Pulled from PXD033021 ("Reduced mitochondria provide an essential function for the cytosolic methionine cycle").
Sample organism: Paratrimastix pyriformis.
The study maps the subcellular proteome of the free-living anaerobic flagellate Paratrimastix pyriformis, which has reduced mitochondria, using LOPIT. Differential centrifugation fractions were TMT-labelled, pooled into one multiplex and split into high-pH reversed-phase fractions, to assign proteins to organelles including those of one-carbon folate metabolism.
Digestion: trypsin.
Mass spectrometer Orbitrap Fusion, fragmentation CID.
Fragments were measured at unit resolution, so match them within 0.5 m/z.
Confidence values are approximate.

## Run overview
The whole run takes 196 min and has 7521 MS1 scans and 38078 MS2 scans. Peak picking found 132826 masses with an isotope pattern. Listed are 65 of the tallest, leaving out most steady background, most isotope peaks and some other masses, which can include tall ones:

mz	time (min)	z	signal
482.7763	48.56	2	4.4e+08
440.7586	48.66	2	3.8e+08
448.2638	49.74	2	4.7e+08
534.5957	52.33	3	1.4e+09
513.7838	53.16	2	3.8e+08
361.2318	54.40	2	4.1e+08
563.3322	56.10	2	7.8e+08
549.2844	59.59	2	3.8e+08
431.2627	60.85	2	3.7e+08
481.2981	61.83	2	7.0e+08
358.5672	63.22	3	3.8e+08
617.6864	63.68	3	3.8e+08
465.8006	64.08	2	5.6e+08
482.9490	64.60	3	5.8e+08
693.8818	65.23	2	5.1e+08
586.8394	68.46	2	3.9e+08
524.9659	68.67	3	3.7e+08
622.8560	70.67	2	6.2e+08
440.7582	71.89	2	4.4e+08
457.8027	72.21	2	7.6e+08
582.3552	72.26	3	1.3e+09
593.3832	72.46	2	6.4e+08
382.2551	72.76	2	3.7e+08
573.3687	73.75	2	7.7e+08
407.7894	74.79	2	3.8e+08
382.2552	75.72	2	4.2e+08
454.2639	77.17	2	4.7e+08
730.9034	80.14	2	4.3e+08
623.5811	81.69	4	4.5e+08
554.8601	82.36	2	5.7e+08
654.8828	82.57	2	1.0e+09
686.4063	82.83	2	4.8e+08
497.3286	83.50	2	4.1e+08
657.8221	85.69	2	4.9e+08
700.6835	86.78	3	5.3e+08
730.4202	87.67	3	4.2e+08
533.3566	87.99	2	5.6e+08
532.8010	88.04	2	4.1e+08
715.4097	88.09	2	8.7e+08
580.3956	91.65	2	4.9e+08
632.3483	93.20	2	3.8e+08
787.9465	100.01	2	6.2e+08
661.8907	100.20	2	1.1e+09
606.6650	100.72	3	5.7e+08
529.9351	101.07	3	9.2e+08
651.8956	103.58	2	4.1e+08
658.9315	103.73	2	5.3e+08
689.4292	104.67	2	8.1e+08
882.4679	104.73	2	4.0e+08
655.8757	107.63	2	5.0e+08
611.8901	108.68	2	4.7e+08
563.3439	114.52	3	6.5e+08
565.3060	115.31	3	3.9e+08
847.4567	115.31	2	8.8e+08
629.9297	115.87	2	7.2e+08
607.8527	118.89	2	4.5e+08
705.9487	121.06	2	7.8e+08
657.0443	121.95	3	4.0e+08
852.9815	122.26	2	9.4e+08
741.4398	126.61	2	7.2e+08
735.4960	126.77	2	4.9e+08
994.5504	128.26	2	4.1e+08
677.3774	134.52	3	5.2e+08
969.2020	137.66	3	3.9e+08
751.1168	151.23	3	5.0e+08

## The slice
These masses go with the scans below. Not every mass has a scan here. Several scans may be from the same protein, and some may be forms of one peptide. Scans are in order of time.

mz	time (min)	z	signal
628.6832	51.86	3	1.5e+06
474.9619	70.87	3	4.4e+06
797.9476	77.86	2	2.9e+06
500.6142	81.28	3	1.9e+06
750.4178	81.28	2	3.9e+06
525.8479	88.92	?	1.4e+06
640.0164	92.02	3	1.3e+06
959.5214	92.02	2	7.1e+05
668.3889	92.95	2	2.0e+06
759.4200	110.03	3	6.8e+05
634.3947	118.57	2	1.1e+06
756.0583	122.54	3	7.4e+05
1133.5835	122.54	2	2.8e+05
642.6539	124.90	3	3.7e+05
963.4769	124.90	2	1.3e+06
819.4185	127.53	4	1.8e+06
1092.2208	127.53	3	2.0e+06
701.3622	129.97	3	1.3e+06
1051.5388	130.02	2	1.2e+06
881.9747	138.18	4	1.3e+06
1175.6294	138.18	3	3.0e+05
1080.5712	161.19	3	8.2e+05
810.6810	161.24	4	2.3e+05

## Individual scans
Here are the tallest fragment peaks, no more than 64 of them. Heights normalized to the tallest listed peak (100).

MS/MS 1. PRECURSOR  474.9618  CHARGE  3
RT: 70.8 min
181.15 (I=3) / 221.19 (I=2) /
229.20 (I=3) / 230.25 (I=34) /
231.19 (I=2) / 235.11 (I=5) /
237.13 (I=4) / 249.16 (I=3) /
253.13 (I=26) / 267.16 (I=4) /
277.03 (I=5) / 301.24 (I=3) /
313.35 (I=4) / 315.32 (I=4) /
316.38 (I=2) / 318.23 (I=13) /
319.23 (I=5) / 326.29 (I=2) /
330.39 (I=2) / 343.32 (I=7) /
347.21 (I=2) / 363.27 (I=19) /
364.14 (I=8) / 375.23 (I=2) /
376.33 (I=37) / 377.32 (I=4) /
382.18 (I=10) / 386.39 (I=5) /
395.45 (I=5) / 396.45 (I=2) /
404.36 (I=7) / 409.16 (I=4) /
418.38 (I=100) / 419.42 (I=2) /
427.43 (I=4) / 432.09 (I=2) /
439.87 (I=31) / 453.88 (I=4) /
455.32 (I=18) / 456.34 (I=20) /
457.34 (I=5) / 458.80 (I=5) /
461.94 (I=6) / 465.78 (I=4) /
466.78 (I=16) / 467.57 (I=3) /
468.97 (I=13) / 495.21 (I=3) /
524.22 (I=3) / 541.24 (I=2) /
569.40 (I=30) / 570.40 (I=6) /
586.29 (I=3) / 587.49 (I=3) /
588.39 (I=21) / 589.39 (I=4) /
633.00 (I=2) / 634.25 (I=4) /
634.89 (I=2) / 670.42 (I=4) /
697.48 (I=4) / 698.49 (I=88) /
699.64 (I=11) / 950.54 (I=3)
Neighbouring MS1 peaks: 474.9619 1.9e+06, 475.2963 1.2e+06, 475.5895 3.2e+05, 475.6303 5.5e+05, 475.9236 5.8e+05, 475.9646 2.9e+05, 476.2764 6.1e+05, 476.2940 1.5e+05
Peptide call: (+229.16)-IIIEHDPK(+229.16) - 99%
From: DNA-directed RNA polymerase subunit beta (PAPYR_2188, A0ABQ8USS4)
What each peak is:
418.38 → b5^2
698.49 → b4
376.33 → y1
569.40 → b3
588.39 → y3
456.34 → b2
363.27 → y4^2
455.32 → y2-18
466.78 → b6-18^2
468.97 → parent-18^3
699.64 → b4 iso1
343.32 → b1
457.34 → b2 iso1
377.32 → y1 iso1
315.32 → a1
589.39 → y3 iso1
950.54 → b6

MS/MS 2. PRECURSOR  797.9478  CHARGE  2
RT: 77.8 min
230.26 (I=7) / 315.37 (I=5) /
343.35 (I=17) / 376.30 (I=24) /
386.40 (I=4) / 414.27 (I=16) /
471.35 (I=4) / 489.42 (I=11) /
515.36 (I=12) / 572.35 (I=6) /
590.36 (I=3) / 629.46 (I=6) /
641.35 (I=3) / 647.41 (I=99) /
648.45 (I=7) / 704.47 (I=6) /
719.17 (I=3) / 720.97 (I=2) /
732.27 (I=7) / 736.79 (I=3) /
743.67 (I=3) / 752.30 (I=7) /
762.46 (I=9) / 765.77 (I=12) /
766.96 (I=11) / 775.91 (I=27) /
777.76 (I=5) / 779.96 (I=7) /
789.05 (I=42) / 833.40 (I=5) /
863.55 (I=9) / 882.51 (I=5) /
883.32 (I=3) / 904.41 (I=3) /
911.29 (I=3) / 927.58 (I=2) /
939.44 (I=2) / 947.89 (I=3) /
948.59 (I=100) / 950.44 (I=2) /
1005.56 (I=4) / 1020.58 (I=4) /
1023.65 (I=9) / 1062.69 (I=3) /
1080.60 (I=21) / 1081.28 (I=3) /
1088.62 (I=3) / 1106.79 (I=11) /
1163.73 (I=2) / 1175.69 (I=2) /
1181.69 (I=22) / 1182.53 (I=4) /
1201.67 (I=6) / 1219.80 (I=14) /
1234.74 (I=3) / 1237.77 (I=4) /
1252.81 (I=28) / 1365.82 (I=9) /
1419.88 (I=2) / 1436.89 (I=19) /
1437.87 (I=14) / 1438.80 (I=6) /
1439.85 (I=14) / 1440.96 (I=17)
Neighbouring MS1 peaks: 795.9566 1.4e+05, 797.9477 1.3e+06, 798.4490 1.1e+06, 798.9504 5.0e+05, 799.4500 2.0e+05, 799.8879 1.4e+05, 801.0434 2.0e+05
Peptide call: (+229.16)-LATGC(+57.02)TDGTIK(+229.16) - 99%
From: EF-hand domain-containing protein (PAPYR_755, A0ABQ8UZD1)
What each peak is:
948.59 → b7
647.41 → y4
789.05 → parent-18^2
1252.81 → y10
376.30 → y1
1181.69 → y9
1080.60 → y8
343.35 → b1
414.27 → b2
1219.80 → b10
515.36 → b3
1106.79 → b9
489.42 → y2
762.46 → y5
863.55 → y6
1023.65 → y7
732.27 → b5
648.45 → y4 iso1
1201.67 → b10-18
704.47 → a5
629.46 → y4-18
315.37 → a1
833.40 → b6
471.35 → y2-18
386.40 → a2
1182.53 → y9 iso1
1062.69 → y8-18
1234.74 → y10-18
590.36 → y3
1088.62 → b9-18
1163.73 → y9-18

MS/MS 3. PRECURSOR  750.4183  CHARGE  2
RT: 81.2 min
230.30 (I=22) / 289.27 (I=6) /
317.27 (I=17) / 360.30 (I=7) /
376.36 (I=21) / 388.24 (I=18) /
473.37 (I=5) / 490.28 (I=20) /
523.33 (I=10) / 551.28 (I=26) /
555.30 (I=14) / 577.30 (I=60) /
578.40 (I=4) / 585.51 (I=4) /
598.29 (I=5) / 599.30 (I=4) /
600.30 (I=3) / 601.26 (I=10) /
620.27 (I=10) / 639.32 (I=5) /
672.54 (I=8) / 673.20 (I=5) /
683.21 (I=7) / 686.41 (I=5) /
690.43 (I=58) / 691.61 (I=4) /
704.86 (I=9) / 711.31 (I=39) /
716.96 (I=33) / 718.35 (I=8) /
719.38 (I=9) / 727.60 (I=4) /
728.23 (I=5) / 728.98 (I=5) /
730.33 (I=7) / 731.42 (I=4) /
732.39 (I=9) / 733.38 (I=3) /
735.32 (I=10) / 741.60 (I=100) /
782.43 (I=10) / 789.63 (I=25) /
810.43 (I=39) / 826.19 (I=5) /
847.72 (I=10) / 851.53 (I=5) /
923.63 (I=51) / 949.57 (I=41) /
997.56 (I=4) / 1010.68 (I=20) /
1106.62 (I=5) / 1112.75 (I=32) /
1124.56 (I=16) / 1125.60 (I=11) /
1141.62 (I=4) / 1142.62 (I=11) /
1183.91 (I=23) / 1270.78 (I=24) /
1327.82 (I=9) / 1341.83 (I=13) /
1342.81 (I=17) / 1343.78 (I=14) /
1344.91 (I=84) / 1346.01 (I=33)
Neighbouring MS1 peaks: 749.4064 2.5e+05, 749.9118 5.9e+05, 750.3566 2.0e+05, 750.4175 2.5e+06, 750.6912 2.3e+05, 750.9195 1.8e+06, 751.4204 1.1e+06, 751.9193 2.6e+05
Peptide call: (+229.16)-SAYC(+57.02)VLSNK(+229.16) - 99%
From: DNA-directed RNA polymerase subunit beta (PAPYR_2188, A0ABQ8USS4)
What each peak is:
741.60 → parent-18^2
577.30 → y3
690.43 → y4
923.63 → b6
949.57 → y6
810.43 → b5
711.31 → b4
1112.75 → y7
551.28 → b3
789.63 → y5
1183.91 → y8
376.36 → y1
490.28 → y2
1010.68 → b7
388.24 → b2
317.27 → b1
1124.56 → b8
1125.60 → b8 iso1
782.43 → a5
523.33 → a3
672.54 → y4-18
360.30 → a2
289.27 → a1
1106.62 → b8-18
473.37 → y2-17
578.40 → y3 iso1
691.61 → y4 iso1

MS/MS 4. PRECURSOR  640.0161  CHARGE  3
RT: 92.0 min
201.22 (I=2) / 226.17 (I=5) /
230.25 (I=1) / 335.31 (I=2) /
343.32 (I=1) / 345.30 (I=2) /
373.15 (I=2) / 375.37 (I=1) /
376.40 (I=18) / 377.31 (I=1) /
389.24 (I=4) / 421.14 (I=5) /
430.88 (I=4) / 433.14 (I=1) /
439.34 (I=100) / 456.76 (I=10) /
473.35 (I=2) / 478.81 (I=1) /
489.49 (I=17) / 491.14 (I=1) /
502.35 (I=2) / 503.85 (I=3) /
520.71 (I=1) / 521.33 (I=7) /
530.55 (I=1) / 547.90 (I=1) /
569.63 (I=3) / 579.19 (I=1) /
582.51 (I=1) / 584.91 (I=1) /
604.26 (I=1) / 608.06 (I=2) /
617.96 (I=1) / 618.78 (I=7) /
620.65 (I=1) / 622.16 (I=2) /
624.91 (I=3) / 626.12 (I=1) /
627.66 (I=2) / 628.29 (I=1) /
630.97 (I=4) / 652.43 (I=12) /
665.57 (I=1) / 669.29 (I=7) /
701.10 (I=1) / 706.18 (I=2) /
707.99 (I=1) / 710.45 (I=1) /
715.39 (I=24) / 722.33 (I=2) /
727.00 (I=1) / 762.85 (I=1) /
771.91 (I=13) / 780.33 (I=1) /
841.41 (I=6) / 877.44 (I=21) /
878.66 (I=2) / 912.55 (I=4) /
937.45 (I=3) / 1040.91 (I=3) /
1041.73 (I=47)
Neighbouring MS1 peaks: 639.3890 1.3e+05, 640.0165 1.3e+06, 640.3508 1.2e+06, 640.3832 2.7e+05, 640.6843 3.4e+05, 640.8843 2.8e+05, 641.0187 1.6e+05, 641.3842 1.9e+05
Peptide call: (+229.16)-QDPVGDAEPQYLK(+229.16) - 99%
From: DNA-directed RNA polymerase subunit beta (PAPYR_2188, A0ABQ8USS4)
What each peak is:
439.34 → y5^2
1041.73 → b8
715.39 → b11^2
877.44 → y5
376.40 → y1
489.49 → y2
771.91 → b12^2 or y12-18^2
652.43 → y3
456.76 → b7^2
669.29 → b4
521.33 → b8^2
841.41 → b6
421.14 → b6^2
912.55 → b7
624.91 → b10-18^2
503.85 → y6^2
473.35 → b2
377.31 → y1 iso1

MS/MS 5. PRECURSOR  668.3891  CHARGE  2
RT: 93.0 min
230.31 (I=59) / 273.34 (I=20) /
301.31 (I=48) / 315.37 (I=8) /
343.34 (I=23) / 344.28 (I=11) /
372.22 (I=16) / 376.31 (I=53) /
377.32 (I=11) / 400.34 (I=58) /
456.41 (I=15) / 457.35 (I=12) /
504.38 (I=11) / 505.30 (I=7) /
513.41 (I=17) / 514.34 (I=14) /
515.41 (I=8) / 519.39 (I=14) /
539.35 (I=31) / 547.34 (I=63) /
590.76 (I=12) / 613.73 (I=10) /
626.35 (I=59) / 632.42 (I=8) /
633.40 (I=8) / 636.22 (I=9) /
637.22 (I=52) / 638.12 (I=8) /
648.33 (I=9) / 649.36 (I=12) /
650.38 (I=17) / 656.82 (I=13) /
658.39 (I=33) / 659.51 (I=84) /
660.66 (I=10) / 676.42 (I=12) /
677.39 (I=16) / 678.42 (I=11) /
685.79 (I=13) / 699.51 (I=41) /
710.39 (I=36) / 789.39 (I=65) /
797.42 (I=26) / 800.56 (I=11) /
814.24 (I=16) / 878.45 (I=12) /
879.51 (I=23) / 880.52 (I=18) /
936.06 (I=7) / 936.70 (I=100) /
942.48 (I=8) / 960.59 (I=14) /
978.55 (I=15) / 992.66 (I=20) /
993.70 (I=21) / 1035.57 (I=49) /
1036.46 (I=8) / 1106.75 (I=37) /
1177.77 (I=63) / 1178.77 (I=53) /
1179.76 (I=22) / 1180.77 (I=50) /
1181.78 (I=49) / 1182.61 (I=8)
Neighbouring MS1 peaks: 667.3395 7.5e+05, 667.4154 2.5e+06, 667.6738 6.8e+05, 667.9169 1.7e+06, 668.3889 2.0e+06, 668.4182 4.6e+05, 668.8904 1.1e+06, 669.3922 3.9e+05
Peptide call: (+229.16)-AVFYSYK(+229.16) - 99%
From: Sugar-phosphate:phosphate translocator (PAPYR_178, A0ABQ8UV30)
What each peak is:
936.70 → y5
659.51 → parent-18^2
789.39 → y4
547.34 → b3
626.35 → y3
400.34 → b2
376.31 → y1
1035.57 → y6
301.31 → b1
710.39 → b4
539.35 → y2
797.42 → b5
273.34 → a1
372.22 → a2
960.59 → b6
519.39 → a3
377.32 → y1 iso1
1036.46 → y6 iso1
942.48 → b6-18

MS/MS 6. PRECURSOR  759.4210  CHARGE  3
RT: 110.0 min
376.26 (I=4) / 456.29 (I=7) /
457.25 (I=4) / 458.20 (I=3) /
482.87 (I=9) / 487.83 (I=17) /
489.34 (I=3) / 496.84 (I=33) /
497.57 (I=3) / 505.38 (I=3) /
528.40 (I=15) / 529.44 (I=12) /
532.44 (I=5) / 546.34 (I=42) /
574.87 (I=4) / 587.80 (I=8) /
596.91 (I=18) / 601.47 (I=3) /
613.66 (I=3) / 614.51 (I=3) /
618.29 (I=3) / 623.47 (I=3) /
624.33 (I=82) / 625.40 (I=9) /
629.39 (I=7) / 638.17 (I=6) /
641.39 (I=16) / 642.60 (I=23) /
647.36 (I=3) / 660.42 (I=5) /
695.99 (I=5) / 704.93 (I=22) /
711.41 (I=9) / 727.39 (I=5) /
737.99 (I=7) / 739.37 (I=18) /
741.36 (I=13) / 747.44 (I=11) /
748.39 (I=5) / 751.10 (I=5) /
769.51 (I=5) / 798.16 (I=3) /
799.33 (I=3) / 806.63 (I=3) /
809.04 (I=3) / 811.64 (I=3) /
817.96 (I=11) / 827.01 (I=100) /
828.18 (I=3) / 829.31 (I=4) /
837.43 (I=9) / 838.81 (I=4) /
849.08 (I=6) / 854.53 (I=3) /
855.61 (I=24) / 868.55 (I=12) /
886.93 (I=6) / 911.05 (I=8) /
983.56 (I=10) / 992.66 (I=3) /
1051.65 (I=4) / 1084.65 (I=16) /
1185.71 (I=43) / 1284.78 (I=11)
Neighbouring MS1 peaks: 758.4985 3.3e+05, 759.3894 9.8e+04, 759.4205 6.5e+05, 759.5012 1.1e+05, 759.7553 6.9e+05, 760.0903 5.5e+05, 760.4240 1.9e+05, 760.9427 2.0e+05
Peptide call: (+229.16)-NLALLTHVTTDEDPAPIAR - 99%
From: DNA-directed RNA polymerase subunit beta (PAPYR_2188, A0ABQ8USS4)
What each peak is:
827.01 → b13^2
624.33 → y6
1185.71 → y11
546.34 → y15^3 or b8^2
496.84 → b7^2
855.61 → b6
704.93 → b11^2
596.91 → b9^2
739.37 → y7
1084.65 → y10
641.39 → b4
528.40 → b3
868.55 → y8
817.96 → b13-18^2
1284.78 → y12
983.56 → y9
711.41 → y13^2
625.40 → y6 iso1
456.29 → y4
769.51 → b12^2
1051.65 → b18^2
647.36 → b10^2
992.66 → b7
623.47 → b4-18

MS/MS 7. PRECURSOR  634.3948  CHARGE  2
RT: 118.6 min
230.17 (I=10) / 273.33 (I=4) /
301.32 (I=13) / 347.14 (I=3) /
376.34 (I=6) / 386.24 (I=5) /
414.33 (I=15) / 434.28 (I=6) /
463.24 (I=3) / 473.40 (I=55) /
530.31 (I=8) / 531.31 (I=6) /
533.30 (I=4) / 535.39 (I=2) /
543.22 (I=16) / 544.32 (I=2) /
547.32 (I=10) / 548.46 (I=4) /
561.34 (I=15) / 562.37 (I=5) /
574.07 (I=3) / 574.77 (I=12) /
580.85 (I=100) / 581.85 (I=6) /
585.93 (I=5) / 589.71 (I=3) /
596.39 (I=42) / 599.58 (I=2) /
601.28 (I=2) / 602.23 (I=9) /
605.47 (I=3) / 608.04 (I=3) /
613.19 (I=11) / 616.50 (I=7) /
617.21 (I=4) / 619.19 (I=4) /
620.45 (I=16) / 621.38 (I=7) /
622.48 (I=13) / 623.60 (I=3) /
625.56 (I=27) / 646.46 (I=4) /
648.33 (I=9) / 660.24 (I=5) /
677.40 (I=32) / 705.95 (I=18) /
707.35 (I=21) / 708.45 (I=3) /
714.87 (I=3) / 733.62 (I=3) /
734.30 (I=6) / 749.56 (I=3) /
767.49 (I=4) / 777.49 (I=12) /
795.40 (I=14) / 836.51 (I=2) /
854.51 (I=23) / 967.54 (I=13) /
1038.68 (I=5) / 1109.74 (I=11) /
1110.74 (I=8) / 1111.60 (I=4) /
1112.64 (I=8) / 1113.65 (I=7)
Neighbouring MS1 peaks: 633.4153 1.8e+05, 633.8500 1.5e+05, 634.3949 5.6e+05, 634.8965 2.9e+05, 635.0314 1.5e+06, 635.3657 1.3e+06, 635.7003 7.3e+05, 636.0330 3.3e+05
Peptide call: (+229.16)-ALFSFPK(+229.16) - 99%
From: EF-hand domain-containing protein (PAPYR_755, A0ABQ8UZD1)
What each peak is:
473.40 → y2
625.56 → parent-18^2
854.51 → y5
707.35 → y4
620.45 → y3
543.22 → b3-18
414.33 → b2
561.34 → b3
795.40 → b5
967.54 → y6
301.32 → b1
777.49 → b5-18
648.33 → b4
602.23 → y3-18
621.38 → y3 iso1
376.34 → y1
386.24 → a2
562.37 → b3 iso1
273.33 → a1
533.30 → a3
767.49 → a5
708.45 → y4 iso1
544.32 → b3-18 iso1
836.51 → y5-18

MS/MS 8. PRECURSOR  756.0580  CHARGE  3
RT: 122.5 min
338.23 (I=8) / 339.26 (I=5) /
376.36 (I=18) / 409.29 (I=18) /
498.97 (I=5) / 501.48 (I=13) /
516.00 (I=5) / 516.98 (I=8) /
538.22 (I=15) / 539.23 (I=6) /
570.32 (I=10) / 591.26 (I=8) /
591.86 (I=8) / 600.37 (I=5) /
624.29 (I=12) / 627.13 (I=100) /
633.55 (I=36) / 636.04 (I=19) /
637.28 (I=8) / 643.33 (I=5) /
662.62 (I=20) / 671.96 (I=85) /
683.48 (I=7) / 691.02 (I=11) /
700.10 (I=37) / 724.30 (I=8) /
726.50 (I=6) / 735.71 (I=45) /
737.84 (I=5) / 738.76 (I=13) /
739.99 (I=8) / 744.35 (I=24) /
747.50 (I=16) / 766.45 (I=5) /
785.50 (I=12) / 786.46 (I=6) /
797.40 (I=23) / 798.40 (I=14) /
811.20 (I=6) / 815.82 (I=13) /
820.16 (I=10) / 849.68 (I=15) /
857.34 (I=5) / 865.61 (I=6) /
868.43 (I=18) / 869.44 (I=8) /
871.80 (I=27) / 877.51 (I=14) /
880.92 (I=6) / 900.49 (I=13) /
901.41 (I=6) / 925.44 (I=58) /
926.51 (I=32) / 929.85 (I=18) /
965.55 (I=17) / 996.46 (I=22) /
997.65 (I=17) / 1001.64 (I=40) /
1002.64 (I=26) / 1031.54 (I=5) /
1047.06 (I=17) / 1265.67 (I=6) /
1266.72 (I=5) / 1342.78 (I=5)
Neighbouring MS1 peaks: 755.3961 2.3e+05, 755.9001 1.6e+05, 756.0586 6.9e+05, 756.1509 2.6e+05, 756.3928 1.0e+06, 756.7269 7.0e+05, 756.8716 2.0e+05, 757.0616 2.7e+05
Peptide call: (+229.16)-TDLILDTPTAAGAC(+57.02)VEAYR - 99%
From: EF-hand domain-containing protein (PAPYR_755, A0ABQ8UZD1)
What each peak is:
627.13 → b10-18^2
925.44 → y8
735.71 → b13^2
1001.64 → b7
700.10 → b12^2
633.55 → y12^2
926.51 → y8 iso1
1002.64 → b7 iso1
797.40 → y6
996.46 → y9
662.62 → b11-18^2
636.04 → b10^2
868.43 → y7
929.85 → b16^2
409.29 → y3
997.65 → y9 iso1
538.22 → y4
798.40 → y6 iso1
900.49 → b6
501.48 → b7^2
815.82 → b14^2
624.29 → y12-18^2
785.50 → b5
691.02 → b12-18^2
338.23 → y2
591.26 → b9-18^2
869.44 → y7 iso1
901.41 → b6 iso1
539.23 → y4 iso1
726.50 → b13-18^2
1265.67 → y12
786.46 → b5 iso1
1266.72 → y12 iso1
498.97 → y9^2
600.37 → b9^2

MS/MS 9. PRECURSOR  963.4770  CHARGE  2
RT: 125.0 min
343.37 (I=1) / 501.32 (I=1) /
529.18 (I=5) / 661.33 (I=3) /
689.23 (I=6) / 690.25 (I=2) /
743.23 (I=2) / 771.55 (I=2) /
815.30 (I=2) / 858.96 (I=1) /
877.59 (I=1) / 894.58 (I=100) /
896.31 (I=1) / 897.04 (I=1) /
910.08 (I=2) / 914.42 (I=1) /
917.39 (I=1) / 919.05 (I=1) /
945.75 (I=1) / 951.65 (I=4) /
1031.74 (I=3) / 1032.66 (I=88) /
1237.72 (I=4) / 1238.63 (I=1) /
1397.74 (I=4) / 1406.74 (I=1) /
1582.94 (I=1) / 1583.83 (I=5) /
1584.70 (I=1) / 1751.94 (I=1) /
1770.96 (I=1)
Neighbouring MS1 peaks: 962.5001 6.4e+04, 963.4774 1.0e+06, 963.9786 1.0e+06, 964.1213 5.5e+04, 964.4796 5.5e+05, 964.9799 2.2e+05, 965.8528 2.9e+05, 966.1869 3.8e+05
Peptide call: (+229.16)-LGEC(+57.02)PMDPGGYFVVR - 99%
From: DNA-directed RNA polymerase subunit beta (PAPYR_2188, A0ABQ8USS4)
What each peak is:
894.58 → y8
1032.66 → b7
1583.83 → y14
1397.74 → y12
1237.72 → y11
661.33 → a4
343.37 → b1
1238.63 → y11 iso1
1751.94 → b14
1584.70 → y14 iso1
1406.74 → b11

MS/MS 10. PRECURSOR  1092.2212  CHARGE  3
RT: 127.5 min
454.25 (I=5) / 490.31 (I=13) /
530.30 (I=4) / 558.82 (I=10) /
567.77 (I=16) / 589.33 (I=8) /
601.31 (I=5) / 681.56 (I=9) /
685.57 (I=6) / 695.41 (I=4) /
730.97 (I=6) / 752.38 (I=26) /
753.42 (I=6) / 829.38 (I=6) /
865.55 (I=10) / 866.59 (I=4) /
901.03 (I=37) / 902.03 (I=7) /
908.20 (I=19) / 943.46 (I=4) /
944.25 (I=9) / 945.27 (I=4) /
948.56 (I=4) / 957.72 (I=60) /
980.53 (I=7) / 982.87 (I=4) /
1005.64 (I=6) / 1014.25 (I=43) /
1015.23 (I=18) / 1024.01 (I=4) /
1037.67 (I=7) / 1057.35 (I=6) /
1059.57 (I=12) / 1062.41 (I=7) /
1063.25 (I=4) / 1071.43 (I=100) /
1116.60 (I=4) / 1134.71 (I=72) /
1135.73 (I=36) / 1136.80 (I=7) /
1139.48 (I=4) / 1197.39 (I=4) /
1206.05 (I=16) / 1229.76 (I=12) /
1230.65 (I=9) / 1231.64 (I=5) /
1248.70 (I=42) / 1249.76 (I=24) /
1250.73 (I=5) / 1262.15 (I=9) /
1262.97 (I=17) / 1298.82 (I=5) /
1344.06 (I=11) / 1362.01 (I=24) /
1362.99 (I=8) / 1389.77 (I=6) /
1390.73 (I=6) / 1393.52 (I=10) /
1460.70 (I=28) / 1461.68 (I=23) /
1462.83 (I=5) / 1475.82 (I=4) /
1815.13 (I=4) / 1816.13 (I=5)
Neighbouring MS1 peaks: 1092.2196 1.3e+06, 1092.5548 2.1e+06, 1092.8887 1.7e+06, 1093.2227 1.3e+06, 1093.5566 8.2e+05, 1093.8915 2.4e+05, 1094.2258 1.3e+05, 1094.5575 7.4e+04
Peptide call: (+229.16)-YHALDDDGIC(+57.02)APNEIINPGDIYVNK(+229.16) - 99%
From: DNA-directed RNA polymerase subunit beta (PAPYR_2188, A0ABQ8USS4)
What each peak is:
1071.43 → b17^2
1134.71 → y8
957.72 → b15^2
1014.25 → b16^2
1248.70 → y9
901.03 → b14^2
1135.73 → y8 iso1
1460.70 → b11
752.38 → y4
1249.76 → y9 iso1
1461.68 → b11 iso1
908.20 → y14^2
1206.05 → b20^2
567.77 → y8^2
490.31 → y2
1059.57 → b7
1229.76 → b9
1344.06 → b22^2
1393.52 → b23^2
865.55 → y5
558.82 → b8^2
1262.15 → b21^2
681.56 → y10^2
589.33 → y3
980.53 → y6
1037.67 → y7
753.42 → y4 iso1
730.97 → b11^2
829.38 → b5
1390.73 → b10 iso1
1389.77 → b10
601.31 → b3
1816.13 → y14 iso1
943.46 → y15^2
866.59 → y5 iso1
948.56 → b15-18^2
1815.13 → y14
695.41 → b10^2
530.30 → b2

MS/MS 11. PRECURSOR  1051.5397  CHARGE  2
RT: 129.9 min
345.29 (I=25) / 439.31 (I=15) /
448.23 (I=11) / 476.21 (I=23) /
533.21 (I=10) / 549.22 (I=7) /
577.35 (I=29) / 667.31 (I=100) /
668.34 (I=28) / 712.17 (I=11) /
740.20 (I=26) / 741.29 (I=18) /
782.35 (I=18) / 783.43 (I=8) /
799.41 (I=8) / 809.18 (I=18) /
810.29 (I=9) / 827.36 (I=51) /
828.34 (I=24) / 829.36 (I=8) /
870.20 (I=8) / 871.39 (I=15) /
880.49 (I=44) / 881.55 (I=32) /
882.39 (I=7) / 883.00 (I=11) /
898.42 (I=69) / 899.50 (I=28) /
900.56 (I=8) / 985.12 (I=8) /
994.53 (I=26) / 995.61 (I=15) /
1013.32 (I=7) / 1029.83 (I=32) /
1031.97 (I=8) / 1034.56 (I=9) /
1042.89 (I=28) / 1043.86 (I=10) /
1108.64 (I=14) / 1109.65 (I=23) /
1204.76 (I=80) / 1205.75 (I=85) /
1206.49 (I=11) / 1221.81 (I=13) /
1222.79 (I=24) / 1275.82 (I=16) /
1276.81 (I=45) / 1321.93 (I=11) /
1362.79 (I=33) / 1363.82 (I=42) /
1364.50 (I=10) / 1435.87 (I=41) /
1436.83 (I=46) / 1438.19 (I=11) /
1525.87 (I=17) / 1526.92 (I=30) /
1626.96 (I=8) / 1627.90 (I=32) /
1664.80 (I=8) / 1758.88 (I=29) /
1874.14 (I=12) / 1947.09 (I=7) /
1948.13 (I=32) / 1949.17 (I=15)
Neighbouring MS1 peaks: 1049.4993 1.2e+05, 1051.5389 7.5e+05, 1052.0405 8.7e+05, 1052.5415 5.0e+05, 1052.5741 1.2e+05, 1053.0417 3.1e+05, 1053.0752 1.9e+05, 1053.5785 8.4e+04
Peptide call: (+229.16)-DMTYSAPIIVDVEYTR - 99%
From: DNA-directed RNA polymerase subunit beta (PAPYR_2188, A0ABQ8USS4)
What each peak is:
667.31 → y5
1204.76 → y10
898.42 → b6
827.36 → b5
880.49 → b6-18
1435.87 → b11
1362.79 → y12
577.35 → b3
899.50 → b6 iso1
1042.89 → parent-18^2
668.34 → y5 iso1
994.53 → y8
740.20 → b4
345.29 → b1
828.34 → b5 iso1
476.21 → b2
782.35 → y6
1525.87 → y13
1275.82 → y11
439.31 → y3
1108.64 → b8
1221.81 → b9
448.23 → a2
799.41 → a5
1626.96 → y14
783.43 → y6 iso1
549.22 → a3

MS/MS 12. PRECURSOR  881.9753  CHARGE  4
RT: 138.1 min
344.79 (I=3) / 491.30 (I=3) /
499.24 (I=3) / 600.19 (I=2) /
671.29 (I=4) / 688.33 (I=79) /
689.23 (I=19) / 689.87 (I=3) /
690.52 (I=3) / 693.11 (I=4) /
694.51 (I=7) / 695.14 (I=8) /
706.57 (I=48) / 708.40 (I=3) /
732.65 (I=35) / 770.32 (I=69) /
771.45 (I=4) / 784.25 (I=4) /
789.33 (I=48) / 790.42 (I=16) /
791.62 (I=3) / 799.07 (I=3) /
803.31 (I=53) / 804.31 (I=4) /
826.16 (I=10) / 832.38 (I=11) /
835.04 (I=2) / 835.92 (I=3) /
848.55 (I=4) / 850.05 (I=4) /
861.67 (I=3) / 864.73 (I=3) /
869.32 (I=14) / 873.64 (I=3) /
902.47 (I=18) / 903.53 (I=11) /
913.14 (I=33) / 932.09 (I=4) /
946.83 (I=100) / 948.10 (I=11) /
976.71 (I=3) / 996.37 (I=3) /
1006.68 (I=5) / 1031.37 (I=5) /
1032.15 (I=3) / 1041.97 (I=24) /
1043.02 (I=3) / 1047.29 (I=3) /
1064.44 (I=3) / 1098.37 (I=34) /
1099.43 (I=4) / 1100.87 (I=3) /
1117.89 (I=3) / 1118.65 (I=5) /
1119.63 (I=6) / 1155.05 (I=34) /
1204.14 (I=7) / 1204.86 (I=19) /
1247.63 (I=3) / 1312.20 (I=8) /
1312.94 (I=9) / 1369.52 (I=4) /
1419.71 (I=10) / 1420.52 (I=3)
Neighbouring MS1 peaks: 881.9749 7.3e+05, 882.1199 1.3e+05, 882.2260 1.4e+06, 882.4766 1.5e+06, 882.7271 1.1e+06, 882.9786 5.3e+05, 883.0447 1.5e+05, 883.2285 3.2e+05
Peptide call: (+229.16)-YTNIYIGK(+229.16)PSVEEELIVSEITPQQC(+57.02)R - 90%
From: DNA-directed RNA polymerase subunit beta (PAPYR_2188, A0ABQ8USS4)
What each peak is:
688.33 → y5
789.33 → y6
706.57 → b8^2
1155.05 → b16^2
1098.37 → b15^2
1041.97 → b14^2
689.23 → y5 iso1
902.47 → y7
790.42 → y6 iso1
903.53 → y7 iso1
1419.71 → b21^2
1204.14 → b17^2
1031.37 → y8
1118.65 → y9
671.29 → y5-17
1247.63 → b18^2
344.79 → y5^2

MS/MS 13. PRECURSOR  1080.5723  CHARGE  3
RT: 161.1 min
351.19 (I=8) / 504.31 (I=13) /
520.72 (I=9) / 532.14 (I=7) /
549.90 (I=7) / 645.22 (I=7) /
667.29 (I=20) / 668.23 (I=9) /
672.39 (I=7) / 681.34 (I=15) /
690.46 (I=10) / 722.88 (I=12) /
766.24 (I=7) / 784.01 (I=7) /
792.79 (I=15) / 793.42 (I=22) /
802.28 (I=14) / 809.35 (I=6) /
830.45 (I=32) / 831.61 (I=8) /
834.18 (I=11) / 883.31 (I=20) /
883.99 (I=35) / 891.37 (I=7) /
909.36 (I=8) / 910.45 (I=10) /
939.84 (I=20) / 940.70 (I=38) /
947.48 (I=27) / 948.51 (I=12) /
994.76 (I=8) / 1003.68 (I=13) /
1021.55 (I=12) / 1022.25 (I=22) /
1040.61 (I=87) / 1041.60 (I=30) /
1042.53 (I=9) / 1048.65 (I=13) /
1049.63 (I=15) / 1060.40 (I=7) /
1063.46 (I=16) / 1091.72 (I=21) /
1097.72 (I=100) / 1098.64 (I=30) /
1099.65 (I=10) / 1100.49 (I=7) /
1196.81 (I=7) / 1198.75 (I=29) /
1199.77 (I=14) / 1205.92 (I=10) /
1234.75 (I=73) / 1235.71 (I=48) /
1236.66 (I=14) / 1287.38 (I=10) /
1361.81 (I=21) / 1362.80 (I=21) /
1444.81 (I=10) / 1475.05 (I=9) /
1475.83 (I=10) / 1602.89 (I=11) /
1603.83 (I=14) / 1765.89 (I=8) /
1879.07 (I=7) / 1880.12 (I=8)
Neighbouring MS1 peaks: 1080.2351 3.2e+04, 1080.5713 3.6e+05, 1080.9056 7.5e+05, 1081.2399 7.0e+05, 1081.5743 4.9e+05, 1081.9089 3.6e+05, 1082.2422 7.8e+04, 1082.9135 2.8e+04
Peptide call: (+229.16)-DMLTSGITGEPLSAYIYTGPIYYQK(+229.16) - 99%
From: DNA-directed RNA polymerase subunit beta (PAPYR_2188, A0ABQ8USS4)
What each peak is:
1097.72 → y7
1040.61 → y6
1234.75 → b10
1235.71 → b10 iso1
830.45 → y4
1041.60 → y6 iso1
1098.64 → y7 iso1
1198.75 → y8
947.48 → b7
1362.80 → y9 iso1
1361.81 → y9
1091.72 → b19-18^2
939.84 → b16^2
667.29 → y3
883.31 → b15^2
681.34 → y9^2
1199.77 → y8 iso1
802.28 → b14^2
1048.65 → b8
504.31 → y2
1003.68 → y15^2
948.51 → b7 iso1
1021.55 → b17^2
722.88 → b12^2
1602.89 → b14
1444.81 → b12
1205.92 → b21^2
1287.38 → b22^2
690.46 → b4
1475.05 → y10
668.23 → y3 iso1
831.61 → y4 iso1
1765.89 → b15
1880.12 → b16 iso1
994.76 → y15-18^2
1879.07 → b16
1196.81 → b21-18^2
766.24 → b13^2
672.39 → b4-18

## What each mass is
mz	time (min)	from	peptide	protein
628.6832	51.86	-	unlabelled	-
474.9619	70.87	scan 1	(+229.16)-IIIEHDPK(+229.16)	DNA-directed RNA polymerase subunit beta (A0ABQ8USS4)
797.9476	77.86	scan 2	(+229.16)-LATGC(+57.02)TDGTIK(+229.16)	EF-hand domain-containing protein (A0ABQ8UZD1)
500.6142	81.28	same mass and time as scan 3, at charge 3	(+229.16)-SAYC(+57.02)VLSNK(+229.16)	DNA-directed RNA polymerase subunit beta (A0ABQ8USS4)
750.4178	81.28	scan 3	(+229.16)-SAYC(+57.02)VLSNK(+229.16)	DNA-directed RNA polymerase subunit beta (A0ABQ8USS4)
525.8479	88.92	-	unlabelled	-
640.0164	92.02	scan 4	(+229.16)-QDPVGDAEPQYLK(+229.16)	DNA-directed RNA polymerase subunit beta (A0ABQ8USS4)
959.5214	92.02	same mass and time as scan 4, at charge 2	(+229.16)-QDPVGDAEPQYLK(+229.16)	DNA-directed RNA polymerase subunit beta (A0ABQ8USS4)
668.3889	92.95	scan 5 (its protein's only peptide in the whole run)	(+229.16)-AVFYSYK(+229.16)	Sugar-phosphate:phosphate translocator (A0ABQ8UV30) (rests on one peptide)
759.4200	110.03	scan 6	(+229.16)-NLALLTHVTTDEDPAPIAR	DNA-directed RNA polymerase subunit beta (A0ABQ8USS4)
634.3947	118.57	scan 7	(+229.16)-ALFSFPK(+229.16)	EF-hand domain-containing protein (A0ABQ8UZD1)
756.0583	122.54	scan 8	(+229.16)-TDLILDTPTAAGAC(+57.02)VEAYR	EF-hand domain-containing protein (A0ABQ8UZD1)
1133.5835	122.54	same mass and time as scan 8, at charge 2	(+229.16)-TDLILDTPTAAGAC(+57.02)VEAYR	EF-hand domain-containing protein (A0ABQ8UZD1)
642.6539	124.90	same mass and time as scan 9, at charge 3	(+229.16)-LGEC(+57.02)PMDPGGYFVVR	DNA-directed RNA polymerase subunit beta (A0ABQ8USS4)
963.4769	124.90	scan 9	(+229.16)-LGEC(+57.02)PMDPGGYFVVR	DNA-directed RNA polymerase subunit beta (A0ABQ8USS4)
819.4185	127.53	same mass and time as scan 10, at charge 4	(+229.16)-YHALDDDGIC(+57.02)APNEIINPGDIYVNK(+229.16)	DNA-directed RNA polymerase subunit beta (A0ABQ8USS4)
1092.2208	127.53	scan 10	(+229.16)-YHALDDDGIC(+57.02)APNEIINPGDIYVNK(+229.16)	DNA-directed RNA polymerase subunit beta (A0ABQ8USS4)
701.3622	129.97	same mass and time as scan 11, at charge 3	(+229.16)-DMTYSAPIIVDVEYTR	DNA-directed RNA polymerase subunit beta (A0ABQ8USS4)
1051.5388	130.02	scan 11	(+229.16)-DMTYSAPIIVDVEYTR	DNA-directed RNA polymerase subunit beta (A0ABQ8USS4)
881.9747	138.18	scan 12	(+229.16)-YTNIYIGK(+229.16)PSVEEELIVSEITPQQC(+57.02)R	DNA-directed RNA polymerase subunit beta (A0ABQ8USS4)
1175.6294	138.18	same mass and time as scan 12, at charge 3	(+229.16)-YTNIYIGK(+229.16)PSVEEELIVSEITPQQC(+57.02)R	DNA-directed RNA polymerase subunit beta (A0ABQ8USS4)
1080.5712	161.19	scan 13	(+229.16)-DMLTSGITGEPLSAYIYTGPIYYQK(+229.16)	DNA-directed RNA polymerase subunit beta (A0ABQ8USS4)
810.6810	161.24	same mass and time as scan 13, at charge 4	(+229.16)-DMLTSGITGEPLSAYIYTGPIYYQK(+229.16)	DNA-directed RNA polymerase subunit beta (A0ABQ8USS4)

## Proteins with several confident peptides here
- Scans 1, 3, 4, 6, 9, 10, 11, 12 and 13: 9 peptides of DNA-directed RNA polymerase subunit beta (PAPYR_2188, A0ABQ8USS4). These scans cover residues 21-33, 86-111, 114-129, 150-158, 166-180, 197-204, 485-503, 802-826 and 976-1000 of its 1120 residues.
- Scans 2, 7 and 8: 3 peptides of EF-hand domain-containing protein (PAPYR_755, A0ABQ8UZD1). These scans cover residues 55-61, 236-246 and 295-313 of its 477 residues.